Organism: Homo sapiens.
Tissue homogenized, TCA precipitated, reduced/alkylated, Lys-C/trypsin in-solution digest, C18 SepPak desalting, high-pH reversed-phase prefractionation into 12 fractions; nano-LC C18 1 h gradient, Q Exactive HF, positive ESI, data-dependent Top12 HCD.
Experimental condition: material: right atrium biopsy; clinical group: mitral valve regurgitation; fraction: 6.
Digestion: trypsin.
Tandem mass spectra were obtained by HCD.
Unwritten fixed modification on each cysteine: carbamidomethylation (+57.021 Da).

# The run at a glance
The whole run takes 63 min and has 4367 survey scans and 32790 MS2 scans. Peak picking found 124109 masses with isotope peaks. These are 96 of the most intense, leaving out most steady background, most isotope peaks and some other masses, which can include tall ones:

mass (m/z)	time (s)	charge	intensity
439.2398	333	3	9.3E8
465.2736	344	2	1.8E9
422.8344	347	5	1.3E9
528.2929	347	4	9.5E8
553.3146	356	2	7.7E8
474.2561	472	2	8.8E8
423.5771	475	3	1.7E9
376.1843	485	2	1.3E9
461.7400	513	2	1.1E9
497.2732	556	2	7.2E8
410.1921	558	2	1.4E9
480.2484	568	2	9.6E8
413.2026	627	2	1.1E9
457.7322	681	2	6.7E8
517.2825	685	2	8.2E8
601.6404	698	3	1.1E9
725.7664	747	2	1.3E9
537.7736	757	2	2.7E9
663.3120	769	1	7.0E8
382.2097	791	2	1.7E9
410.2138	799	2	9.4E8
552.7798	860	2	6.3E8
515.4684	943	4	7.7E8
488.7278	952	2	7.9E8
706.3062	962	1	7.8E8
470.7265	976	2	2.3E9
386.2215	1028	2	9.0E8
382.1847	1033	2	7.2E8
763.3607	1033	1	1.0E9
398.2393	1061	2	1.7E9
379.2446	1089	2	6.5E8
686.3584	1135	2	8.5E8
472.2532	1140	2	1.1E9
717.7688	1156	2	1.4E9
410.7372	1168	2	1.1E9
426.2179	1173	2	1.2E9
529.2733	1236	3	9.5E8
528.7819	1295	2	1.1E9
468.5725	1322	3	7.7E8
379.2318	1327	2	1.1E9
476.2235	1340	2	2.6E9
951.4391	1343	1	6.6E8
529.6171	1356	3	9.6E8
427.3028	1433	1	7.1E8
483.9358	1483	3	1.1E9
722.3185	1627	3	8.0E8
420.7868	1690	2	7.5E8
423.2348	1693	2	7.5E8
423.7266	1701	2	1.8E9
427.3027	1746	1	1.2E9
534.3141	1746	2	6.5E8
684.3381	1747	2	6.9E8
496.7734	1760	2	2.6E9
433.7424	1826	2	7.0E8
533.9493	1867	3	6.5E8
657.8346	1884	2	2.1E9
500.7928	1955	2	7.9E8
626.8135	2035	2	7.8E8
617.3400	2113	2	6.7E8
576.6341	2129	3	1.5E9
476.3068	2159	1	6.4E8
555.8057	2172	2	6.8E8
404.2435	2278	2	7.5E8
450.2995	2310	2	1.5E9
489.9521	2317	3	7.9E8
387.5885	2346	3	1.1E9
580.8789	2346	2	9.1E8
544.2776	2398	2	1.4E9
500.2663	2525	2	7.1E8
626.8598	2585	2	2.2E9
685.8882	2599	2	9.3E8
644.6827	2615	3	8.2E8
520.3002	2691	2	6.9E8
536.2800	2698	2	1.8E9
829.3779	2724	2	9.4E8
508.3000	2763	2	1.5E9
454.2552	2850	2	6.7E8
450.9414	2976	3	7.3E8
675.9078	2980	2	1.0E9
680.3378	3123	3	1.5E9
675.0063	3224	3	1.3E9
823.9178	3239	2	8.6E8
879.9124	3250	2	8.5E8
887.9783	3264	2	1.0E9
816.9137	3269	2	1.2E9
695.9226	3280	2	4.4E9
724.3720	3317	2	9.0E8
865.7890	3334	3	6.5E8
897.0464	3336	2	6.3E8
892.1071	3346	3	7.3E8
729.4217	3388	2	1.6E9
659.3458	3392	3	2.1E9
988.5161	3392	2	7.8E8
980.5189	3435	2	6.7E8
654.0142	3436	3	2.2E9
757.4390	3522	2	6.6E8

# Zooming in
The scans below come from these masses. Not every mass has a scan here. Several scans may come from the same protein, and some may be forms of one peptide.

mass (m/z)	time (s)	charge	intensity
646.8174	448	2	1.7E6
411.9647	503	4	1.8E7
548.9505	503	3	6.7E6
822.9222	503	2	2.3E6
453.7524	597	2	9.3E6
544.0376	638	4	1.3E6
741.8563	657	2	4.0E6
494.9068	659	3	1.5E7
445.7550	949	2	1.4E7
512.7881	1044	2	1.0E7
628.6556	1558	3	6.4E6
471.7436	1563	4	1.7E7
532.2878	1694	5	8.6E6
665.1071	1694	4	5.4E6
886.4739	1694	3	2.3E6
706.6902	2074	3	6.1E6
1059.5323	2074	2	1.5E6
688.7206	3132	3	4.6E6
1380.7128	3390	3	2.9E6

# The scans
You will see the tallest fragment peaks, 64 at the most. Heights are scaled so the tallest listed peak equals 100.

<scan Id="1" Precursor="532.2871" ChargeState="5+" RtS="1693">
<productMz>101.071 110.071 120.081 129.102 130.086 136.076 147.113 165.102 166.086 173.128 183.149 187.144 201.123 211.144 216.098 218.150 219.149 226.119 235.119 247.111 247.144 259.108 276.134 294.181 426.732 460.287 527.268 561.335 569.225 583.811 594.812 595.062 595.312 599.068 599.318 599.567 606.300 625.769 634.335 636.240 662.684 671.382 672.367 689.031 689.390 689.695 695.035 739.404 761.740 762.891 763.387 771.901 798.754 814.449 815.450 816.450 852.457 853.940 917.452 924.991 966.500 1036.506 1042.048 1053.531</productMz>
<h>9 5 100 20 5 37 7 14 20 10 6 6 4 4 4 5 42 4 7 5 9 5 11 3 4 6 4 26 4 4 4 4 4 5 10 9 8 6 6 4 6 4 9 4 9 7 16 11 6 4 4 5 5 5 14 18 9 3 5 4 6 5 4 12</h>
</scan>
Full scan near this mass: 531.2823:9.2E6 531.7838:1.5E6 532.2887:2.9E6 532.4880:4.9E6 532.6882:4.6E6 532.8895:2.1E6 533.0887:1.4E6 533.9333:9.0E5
Fragment assignments: 101.071: Q immonium; 110.071: H immonium; 120.081: F immonium; 129.102: y1-H2O; 130.086: y1-NH3; 136.076: Y immonium; 147.113: y1; 183.149: LP-CO internal; 201.123: y2-NH3; 211.144: LP internal; 216.098: QS internal; 218.150: y2; 219.149: a2; 235.119: PH internal; 247.144: b2; 276.134: FQ internal; 426.732: y7++; 460.287: y4; 527.268: y9++; 561.335: y5; 583.811: y10++; 606.300: PHENK internal; 634.335: y11++; 662.684: y17+++; 671.382: y6-H2O; 672.367: b6; 689.390: y6; 695.035: y18+++; 739.404: y13++; 761.740: y20+++; 852.457: y7; 924.991: y16++; 966.500: y8; 1036.506: y9-NH3; 1042.048: y18++; 1053.531: y9
Likeliest peptide: VFQSLPHENKPLTLSNYQTNKAK (confidence 99%)
Protein: Cystatin-B (CSTB, P04080)

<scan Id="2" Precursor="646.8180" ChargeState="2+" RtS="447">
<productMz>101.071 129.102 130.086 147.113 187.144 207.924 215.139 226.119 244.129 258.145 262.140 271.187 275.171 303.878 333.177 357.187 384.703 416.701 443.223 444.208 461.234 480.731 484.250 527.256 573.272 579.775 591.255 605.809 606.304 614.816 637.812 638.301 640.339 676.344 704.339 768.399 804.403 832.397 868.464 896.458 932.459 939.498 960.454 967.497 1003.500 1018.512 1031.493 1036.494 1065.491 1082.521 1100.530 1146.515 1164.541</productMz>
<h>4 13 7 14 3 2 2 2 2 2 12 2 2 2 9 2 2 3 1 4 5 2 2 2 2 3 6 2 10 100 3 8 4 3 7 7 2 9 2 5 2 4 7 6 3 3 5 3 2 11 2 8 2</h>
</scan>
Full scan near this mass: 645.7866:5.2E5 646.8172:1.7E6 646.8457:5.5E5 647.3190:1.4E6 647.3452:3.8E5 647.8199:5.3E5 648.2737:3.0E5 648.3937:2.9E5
Fragment assignments: 101.071: Q immonium; 129.102: y1-H2O; 130.086: y1-NH3; 147.113: y1; 244.129: y2-H2O; 262.140: y2; 333.177: y3; 357.187: b3; 416.701: b7++; 443.223: y4-H2O; 444.208: y4-NH3; 461.234: y4; 480.731: b8++; 527.256: b5-CH4SO; 591.255: b5; 614.816: precursor-CH4SO++; 637.812: precursor-H2O++; 638.301: precursor-NH3++; 640.339: b6-CH4SO; 676.344: a6; 704.339: b6; 768.399: b7-CH4SO; 804.403: a7; 832.397: b7; 896.458: b8-CH4SO; 932.459: a8; 960.454: b8; 967.497: b9-CH4SO; 1003.500: a9; 1031.493: b9; 1065.491: y9; 1082.521: b10-CH4SO; 1146.515: b10
Likeliest peptide: RAESM(ox)LQQADK (confidence 99%)
Protein: Plastin-3 (PLS3, P13797)

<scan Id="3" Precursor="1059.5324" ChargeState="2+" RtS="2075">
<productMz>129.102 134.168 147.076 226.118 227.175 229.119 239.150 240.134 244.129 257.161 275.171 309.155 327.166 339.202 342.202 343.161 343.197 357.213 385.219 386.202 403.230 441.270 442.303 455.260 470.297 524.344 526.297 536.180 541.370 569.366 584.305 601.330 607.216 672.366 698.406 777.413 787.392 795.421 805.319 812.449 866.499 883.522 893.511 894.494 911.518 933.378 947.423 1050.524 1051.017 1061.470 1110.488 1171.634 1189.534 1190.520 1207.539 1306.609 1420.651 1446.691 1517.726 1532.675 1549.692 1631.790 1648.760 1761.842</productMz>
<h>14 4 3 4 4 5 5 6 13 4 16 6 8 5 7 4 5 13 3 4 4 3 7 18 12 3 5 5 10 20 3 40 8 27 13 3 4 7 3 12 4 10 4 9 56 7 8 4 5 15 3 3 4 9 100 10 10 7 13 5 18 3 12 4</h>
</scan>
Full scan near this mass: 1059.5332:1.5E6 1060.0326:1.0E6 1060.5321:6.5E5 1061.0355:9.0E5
Fragment assignments: 147.076: y1; 226.118: b2-H2O; 227.175: LL internal; 229.119: DL internal; 244.129: b2; 257.161: y2-H2O; 275.171: y2; 309.155: PTQ-H2O internal; 327.166: PTQ internal; 339.202: b3-H2O; 342.202: DLL internal; 343.161: VEN internal; 357.213: b3; 385.219: y3-H2O; 386.202: y3-NH3; 403.230: y3; 441.270: DLLV internal; 442.303: a4; 455.260: PTQK internal; 470.297: b4; 536.180: PYCD internal; 541.370: a5; 569.366: b5; 584.305: y5-NH3; 601.330: y5; 607.216: PYCDA internal; 672.366: y6; 698.406: b6; 787.392: y7; 795.421: b7-NH3; 812.449: b7; 883.522: a8; 893.511: b8-H2O; 894.494: b8-NH3; 911.518: b8; 947.423: y8; 1050.524: precursor-H2O++; 1051.017: precursor-NH3++; 1110.488: y9; 1171.634: b10; 1189.534: y10-H2O; 1190.520: y10-NH3; 1207.539: y10; 1306.609: y11; 1420.651: y12; 1446.691: b12; 1517.726: b13; 1532.675: y13-NH3; 1549.692: y13; 1648.760: y14; 1761.842: y15
Likeliest peptide: KDLLVENVPYCDAPTQKQ (confidence 99%)
Protein: Complex III assembly factor LYRM7 (LYRM7, Q5U5X0)

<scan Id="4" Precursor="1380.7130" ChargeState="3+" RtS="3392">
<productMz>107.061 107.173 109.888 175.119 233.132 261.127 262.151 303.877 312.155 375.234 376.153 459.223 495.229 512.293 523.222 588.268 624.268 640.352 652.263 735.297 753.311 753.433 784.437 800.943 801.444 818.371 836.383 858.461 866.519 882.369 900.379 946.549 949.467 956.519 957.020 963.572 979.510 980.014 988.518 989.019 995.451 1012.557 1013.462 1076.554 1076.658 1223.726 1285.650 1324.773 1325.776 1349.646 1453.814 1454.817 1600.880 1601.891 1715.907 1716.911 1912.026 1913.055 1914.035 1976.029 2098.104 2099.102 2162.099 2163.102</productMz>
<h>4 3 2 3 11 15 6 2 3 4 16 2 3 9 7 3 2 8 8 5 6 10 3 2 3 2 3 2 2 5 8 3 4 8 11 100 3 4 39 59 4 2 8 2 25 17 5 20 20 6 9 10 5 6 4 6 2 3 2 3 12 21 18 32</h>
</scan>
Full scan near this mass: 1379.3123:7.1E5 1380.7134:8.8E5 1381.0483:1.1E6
Fragment assignments: none
Likeliest peptide: no confident match

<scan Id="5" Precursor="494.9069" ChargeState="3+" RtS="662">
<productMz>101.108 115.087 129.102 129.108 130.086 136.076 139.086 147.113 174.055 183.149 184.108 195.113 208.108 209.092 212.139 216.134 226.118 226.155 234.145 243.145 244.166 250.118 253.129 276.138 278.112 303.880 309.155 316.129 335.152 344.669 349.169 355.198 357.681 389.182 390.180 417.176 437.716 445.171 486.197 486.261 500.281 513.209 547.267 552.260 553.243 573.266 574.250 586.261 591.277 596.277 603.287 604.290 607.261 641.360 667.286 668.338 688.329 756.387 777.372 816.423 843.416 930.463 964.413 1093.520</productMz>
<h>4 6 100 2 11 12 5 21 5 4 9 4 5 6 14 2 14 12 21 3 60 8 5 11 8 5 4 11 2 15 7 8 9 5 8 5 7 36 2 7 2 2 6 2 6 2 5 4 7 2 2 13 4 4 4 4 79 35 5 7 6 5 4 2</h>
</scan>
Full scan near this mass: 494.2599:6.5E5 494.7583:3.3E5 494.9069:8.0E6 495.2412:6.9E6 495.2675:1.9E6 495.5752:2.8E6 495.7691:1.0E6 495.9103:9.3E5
Fragment assignments: 101.108: K immonium; 129.102: y1-H2O; 130.086: y1-NH3; 136.076: Y immonium; 147.113: y1; 212.139: b2-CH4SO; 226.155: y2-H2O; 243.145: KN internal; 244.166: y2; 250.118: NY-CO internal; 276.138: b2; 278.112: NY internal; 316.129: PW(diox) internal; 344.669: y5++; 355.198: y3-H2O; 390.180: b3; 437.716: b7-H2O++; 445.171: PW(diox)E internal; 547.267: y8++; 553.243: b4; 573.266: y4-H2O; 574.250: y4-NH3; 591.277: y4; 603.287: b5-CH4SO; 604.290: y9++; 667.286: b5; 668.338: y10++; 688.329: y5; 777.372: b6-H2O; 816.423: y6; 930.463: y7; 1093.520: y8
Likeliest peptide: M(ox)KNYNKPW(diox)EPK (confidence 90%)
Protein: ATP synthase F(0) complex subunit 8 (MT-ATP8, P03928)

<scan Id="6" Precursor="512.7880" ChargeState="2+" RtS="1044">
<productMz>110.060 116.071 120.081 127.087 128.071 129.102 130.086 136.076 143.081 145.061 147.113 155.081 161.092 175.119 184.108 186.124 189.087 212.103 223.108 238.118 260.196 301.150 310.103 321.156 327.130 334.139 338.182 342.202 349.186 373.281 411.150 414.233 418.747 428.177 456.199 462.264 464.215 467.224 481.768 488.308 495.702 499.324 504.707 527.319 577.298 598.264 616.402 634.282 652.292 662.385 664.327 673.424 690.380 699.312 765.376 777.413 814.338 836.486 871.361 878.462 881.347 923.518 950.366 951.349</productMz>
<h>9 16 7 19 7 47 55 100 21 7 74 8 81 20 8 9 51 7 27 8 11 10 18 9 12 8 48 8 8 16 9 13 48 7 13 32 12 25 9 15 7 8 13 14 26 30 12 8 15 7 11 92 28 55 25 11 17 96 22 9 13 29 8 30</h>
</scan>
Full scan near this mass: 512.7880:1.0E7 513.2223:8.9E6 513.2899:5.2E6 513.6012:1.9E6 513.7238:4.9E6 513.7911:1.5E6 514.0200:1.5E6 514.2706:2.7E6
Fragment assignments: 129.102: y1-H2O; 130.086: y1-NH3; 136.076: Y immonium; 147.113: y1; 161.092: a2; 186.124: GK internal; 189.087: b2; 260.196: y2; 301.150: GKD internal; 334.139: b3-H2O; 342.202: DLI internal; 349.186: YGK internal; 373.281: y3; 414.233: GKDL internal; 418.747: y7++; 462.264: y8++; 464.215: YGKD internal; 488.308: y4; 616.402: y5; 634.282: b6-H2O; 652.292: b6; 673.424: y6; 765.376: b7; 836.486: y7; 878.462: b8; 923.518: y8
Likeliest peptide: TSYGKDLIK (confidence 99%)
Protein: Annexin A7 (ANXA7, P20073)

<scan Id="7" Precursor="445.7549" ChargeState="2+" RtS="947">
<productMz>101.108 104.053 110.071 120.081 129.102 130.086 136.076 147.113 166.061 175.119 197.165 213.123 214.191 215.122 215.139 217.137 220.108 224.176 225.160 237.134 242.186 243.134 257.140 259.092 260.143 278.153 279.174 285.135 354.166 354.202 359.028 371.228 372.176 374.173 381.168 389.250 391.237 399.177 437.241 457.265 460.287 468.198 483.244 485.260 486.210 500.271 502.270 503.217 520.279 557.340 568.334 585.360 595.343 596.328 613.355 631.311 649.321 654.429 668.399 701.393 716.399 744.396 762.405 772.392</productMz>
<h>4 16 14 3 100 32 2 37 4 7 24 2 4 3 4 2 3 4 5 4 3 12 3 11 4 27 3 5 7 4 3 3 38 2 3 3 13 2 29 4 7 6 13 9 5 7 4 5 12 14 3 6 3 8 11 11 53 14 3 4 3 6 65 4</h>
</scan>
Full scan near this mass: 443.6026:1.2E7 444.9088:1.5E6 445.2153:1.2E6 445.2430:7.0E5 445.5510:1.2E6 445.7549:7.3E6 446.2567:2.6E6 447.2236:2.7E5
Fragment assignments: 101.108: a1; 104.053: M immonium; 129.102: y1-H2O; 130.086: y1-NH3; 147.113: y1; 214.191: a2; 215.139: LE-CO internal; 224.176: b2-H2O; 225.160: b2-NH3; 242.186: b2; 243.134: LE internal; 259.092: EE internal; 260.143: y2-H2O; 278.153: y2; 354.166: LEE-H2O internal; 354.202: b3-NH3; 371.228: b3; 372.176: LEE internal; 374.173: ELM internal; 391.237: y3; 437.241: precursor-NH3++; 483.244: b4-NH3; 485.260: LEEL internal; 500.271: b4; 502.270: y4-H2O; 503.217: EELM internal; 520.279: y4; 585.360: a5; 595.343: b5-H2O; 596.328: b5-NH3; 613.355: b5; 631.311: y5-H2O; 649.321: y5; 716.399: a6; 744.396: b6; 762.405: y6
Likeliest peptide: KLEELMK (confidence 75%); or KIEELMK (confidence 25%)
Protein: Heat shock protein 105 kDa (HSPH1, Q92598) (or a close relative)
Apparently also in the isolation window: HFNSM(ox)SGPATLR, 3+, precursor 445.22. Ions: 175.119: y1; 285.135: b2; 389.250: y3; 399.177: b3; 460.287: y4; 486.210: b4; 557.340: y5; 701.393: y7

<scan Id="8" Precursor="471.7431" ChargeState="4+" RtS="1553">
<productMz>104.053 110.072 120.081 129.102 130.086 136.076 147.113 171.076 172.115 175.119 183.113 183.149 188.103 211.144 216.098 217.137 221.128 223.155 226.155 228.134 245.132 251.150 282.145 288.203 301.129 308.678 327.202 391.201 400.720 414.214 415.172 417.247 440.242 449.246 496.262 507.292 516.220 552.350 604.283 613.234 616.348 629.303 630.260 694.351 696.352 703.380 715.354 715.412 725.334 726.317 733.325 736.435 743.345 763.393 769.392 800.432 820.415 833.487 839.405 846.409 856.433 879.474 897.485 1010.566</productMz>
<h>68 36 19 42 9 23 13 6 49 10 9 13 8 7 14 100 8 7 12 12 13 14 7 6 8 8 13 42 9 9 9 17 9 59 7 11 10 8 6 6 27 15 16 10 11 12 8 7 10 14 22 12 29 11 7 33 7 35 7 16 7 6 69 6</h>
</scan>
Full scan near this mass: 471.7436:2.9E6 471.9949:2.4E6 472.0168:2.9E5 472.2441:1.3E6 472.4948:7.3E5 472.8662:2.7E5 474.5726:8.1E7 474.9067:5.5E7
Fragment assignments: 104.053: M immonium; 110.072: H immonium; 129.102: y1-H2O; 130.086: y1-NH3; 136.076: Y immonium; 147.113: y1; 183.149: LP-CO internal; 188.103: NT-CO internal; 211.144: LP internal; 216.098: NT internal; 217.137: a2; 223.155: HL-CO internal; 226.155: PK internal; 228.134: LN internal; 245.132: b2; 251.150: HL internal; 282.145: PPS internal; 301.129: YH internal; 308.678: y5++; 327.202: y3-CH4SO; 391.201: y3; 400.720: y7++; 414.214: YHL internal; 415.172: NYH internal; 417.247: y8-CH4SO++; 440.242: y8-H2O++; 449.246: y8++; 507.292: PPSPK internal; 516.220: TNYH internal; 552.350: y5-CH4SO; 616.348: y5; 703.380: y6; 736.435: y7-CH4SO; 763.393: y13++; 800.432: y7; 820.415: y14++; 833.487: y8-CH4SO; 879.474: y8-H2O; 897.485: y8; 1010.566: y9
Likeliest peptide: MLNTNYHLPPSPKPM(ox)K (confidence 99%)
Protein: ATP synthase F(0) complex subunit 8 (MT-ATP8, P03928)

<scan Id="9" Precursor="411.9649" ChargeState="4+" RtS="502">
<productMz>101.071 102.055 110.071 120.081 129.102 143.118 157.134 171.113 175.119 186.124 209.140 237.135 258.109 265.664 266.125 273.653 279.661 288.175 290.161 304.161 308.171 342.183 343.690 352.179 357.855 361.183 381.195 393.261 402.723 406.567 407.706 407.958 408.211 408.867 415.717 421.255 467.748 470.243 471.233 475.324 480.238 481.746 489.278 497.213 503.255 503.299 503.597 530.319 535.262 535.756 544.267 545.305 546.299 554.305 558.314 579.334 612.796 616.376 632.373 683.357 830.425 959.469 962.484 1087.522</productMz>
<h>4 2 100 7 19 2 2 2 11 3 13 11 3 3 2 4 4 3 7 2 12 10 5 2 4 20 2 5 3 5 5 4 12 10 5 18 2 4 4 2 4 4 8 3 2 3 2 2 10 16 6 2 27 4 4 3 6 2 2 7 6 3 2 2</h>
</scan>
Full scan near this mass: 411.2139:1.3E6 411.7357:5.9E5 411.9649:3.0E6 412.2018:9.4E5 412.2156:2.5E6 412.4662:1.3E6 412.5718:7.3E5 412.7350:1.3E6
Fragment assignments: 101.071: Q immonium; 102.055: E immonium; 110.071: H immonium; 120.081: F immonium; 143.118: VA-CO internal; 171.113: VA internal; 175.119: y1; 186.124: GK internal; 209.140: a2; 237.135: b2; 258.109: QE internal; 266.125: HQ internal; 273.653: y5++; 279.661: b5++; 290.161: b3-H2O; 304.161: y2; 308.171: b3; 342.183: y6++; 343.690: b6++; 361.183: y3; 393.261: a4; 407.706: precursor-NH3++++; 407.958: precursor-NH3++++ isotope; 408.211: b7++; 408.867: y10+++; 415.717: y7++; 421.255: b4; 470.243: y12+++; 471.233: y8-H2O++; 480.238: y8++; 481.746: b8++; 489.278: y4; 530.319: a5; 535.262: y9-H2O++; 535.756: y9-NH3++; 544.267: y9++; 546.299: y5; 558.314: b5; 612.796: y10++; 683.357: y6; 830.425: y7; 959.469: y8; 962.484: b8; 1087.522: y9
Likeliest peptide: HVALHQEFHGKGER (confidence 99%)
Protein: Protein FMC1 homolog (FMC1, Q96HJ9)

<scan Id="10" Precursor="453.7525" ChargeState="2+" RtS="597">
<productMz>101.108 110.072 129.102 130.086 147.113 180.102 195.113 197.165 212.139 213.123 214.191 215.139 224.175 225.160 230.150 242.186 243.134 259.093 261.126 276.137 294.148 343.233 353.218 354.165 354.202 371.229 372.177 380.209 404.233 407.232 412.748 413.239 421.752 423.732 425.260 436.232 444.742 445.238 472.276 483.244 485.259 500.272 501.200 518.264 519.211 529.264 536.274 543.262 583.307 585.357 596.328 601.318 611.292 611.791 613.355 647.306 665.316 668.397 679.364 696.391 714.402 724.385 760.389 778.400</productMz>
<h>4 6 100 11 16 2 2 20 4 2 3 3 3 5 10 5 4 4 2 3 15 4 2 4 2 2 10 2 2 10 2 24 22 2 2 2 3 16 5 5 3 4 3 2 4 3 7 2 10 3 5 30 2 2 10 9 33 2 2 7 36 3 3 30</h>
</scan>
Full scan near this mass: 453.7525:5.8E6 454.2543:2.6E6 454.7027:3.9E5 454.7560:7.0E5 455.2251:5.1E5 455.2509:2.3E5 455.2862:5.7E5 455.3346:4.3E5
Fragment assignments: 101.108: a1; 129.102: y1-H2O; 130.086: y1-NH3; 147.113: y1; 214.191: a2; 224.175: b2-H2O; 225.160: b2-NH3; 230.150: y2-CH4SO; 242.186: b2; 276.137: y2-H2O; 294.148: y2; 343.233: a3; 353.218: b3-H2O; 354.165: LEE-H2O internal; 354.202: b3-NH3; 371.229: b3; 372.177: LEE internal; 407.232: y3; 421.752: precursor-CH4SO++; 444.742: precursor-H2O++; 445.238: precursor-NH3++; 472.276: a4; 483.244: b4-NH3; 485.259: LEEL internal; 500.272: b4; 518.264: y4-H2O; 519.211: EELM(ox) internal; 536.274: y4; 585.357: a5; 596.328: b5-NH3; 601.318: y5-CH4SO; 613.355: b5; 647.306: y5-H2O; 665.316: y5; 696.391: b6-CH4SO; 714.402: y6-CH4SO; 760.389: b6; 778.400: y6
Likeliest peptide: KLEELM(ox)K (confidence 75%); or KIEELM(ox)K (confidence 25%)
Protein: Heat shock protein 105 kDa (HSPH1, Q92598) (or a close relative)

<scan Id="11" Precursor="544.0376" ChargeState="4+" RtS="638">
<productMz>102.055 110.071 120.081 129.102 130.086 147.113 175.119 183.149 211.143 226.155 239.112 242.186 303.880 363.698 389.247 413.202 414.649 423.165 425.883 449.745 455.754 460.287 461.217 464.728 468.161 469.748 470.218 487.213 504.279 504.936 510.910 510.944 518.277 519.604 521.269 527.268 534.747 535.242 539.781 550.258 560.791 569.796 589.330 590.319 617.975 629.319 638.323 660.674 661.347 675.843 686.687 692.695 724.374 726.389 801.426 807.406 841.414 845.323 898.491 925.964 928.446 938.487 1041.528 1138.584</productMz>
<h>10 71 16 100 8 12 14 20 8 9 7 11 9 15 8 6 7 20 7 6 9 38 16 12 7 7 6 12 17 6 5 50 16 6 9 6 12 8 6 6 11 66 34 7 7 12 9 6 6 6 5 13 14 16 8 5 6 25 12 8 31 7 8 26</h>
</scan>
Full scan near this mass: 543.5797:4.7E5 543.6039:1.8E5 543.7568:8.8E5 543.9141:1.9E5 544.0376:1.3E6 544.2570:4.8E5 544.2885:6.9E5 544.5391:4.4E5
Fragment assignments: 102.055: E immonium; 110.071: H immonium; 175.119: y1; 183.149: PL-CO internal; 211.143: PL internal; 226.155: PK internal; 239.112: TH internal; 363.698: y6++; 389.247: y3; 413.202: PLSD internal; 425.883: y11+++; 449.745: b8++; 460.287: y4; 464.728: y8++; 518.277: b9++; 521.269: y9++; 539.781: precursor-NH3++++; 550.258: PLSDH internal; 560.791: y10-H2O++; 569.796: y10++; 589.330: y5; 629.319: b17+++; 638.323: y11++; 692.695: y18+++; 724.374: b13++; 726.389: y6; 841.414: y7; 898.491: b8; 925.964: y16++; 928.446: y8; 1041.528: y9; 1138.584: y10
Likeliest peptide: PPKTHVTHHPLSDHEATLR (confidence 95%)
Protein: HLA class I histocompatibility antigen, C alpha chain (HLA-C, P10321) (or a close relative)

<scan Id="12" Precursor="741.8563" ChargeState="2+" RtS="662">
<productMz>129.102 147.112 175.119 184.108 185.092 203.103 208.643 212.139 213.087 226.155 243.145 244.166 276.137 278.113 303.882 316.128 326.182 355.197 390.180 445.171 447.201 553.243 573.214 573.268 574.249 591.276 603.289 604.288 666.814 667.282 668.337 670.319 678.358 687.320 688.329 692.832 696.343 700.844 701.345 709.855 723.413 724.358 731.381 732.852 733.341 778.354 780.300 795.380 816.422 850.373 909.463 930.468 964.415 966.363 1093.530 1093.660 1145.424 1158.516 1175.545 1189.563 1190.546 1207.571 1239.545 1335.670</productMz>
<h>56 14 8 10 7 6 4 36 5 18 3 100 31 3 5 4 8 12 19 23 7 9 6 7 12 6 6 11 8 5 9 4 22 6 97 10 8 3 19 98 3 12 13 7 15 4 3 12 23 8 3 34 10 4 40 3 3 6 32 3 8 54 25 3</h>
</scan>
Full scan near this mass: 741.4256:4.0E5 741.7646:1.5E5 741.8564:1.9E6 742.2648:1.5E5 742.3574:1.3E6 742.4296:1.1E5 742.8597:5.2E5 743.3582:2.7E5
The same neutral mass as scan 5, at another charge and at about the same time. Shared peaks include that scan's y2, y4, y5, y6, y7, y8, y9++ and y10++.
Fragment assignments: 129.102: y1-H2O; 147.112: y1; 212.139: b2-CH4SO; 226.155: y2-H2O; 243.145: KN internal; 244.166: y2; 276.137: b2; 278.113: NY internal; 316.128: PW(diox) internal; 326.182: b3-CH4SO; 355.197: y3-H2O; 390.180: b3; 445.171: PW(diox)E internal; 553.243: b4; 573.268: y4-H2O; 574.249: y4-NH3; 591.276: y4; 603.289: b5-CH4SO; 604.288: y9++; 667.282: b5; 668.337: y10++; 670.319: y5-H2O; 688.329: y5; 709.855: precursor-CH4SO++; 731.381: b6-CH4SO; 732.852: precursor-H2O++; 733.341: precursor-NH3++; 778.354: b6-NH3; 795.380: b6; 816.422: y6; 930.468: y7; 1093.530: y8; 1175.545: b9-CH4SO; 1189.563: y9-H2O; 1190.546: y9-NH3; 1207.571: y9; 1239.545: b9; 1335.670: y10
Likeliest peptide: M(ox)KNYNKPW(diox)EPK (confidence 90%)
Protein: ATP synthase F(0) complex subunit 8 (MT-ATP8, P03928)

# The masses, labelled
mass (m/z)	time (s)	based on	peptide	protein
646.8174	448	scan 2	RAESM(ox)LQQADK	PLS3
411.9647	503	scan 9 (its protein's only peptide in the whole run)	HVALHQEFHGKGER	FMC1 (rests on one peptide)
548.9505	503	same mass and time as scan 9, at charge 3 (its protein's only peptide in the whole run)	HVALHQEFHGKGER	FMC1 (rests on one peptide)
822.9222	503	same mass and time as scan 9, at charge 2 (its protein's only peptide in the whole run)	HVALHQEFHGKGER	FMC1 (rests on one peptide)
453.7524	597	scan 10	KLEELM(ox)K (I or L uncertain)	HSPH1 (or a close relative)
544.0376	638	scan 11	PPKTHVTHHPLSDHEATLR	HLA-C (or a close relative)
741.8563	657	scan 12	M(ox)KNYNKPW(diox)EPK	MT-ATP8
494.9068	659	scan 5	M(ox)KNYNKPW(diox)EPK	MT-ATP8
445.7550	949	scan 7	KLEELMK (I or L uncertain)	HSPH1 (or a close relative)
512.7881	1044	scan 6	TSYGKDLIK	ANXA7
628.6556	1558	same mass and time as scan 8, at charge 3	MLNTNYHLPPSPKPM(ox)K	MT-ATP8
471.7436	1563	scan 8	MLNTNYHLPPSPKPM(ox)K	MT-ATP8
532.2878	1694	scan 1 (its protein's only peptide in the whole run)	VFQSLPHENKPLTLSNYQTNKAK	CSTB (rests on one peptide)
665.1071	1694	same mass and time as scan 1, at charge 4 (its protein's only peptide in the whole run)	VFQSLPHENKPLTLSNYQTNKAK	CSTB (rests on one peptide)
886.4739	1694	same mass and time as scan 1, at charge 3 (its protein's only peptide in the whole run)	VFQSLPHENKPLTLSNYQTNKAK	CSTB (rests on one peptide)
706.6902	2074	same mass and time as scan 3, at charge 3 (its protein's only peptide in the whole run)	KDLLVENVPYCDAPTQKQ	LYRM7 (rests on one peptide)
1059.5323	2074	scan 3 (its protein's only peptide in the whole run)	KDLLVENVPYCDAPTQKQ	LYRM7 (rests on one peptide)
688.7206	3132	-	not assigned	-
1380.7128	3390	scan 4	not assigned	-

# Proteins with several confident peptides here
- Scans 5, 8 and 12: 2 peptides of ATP synthase F(0) complex subunit 8 (MT-ATP8, P03928). These scans cover residues 28-54 of its 68 residues.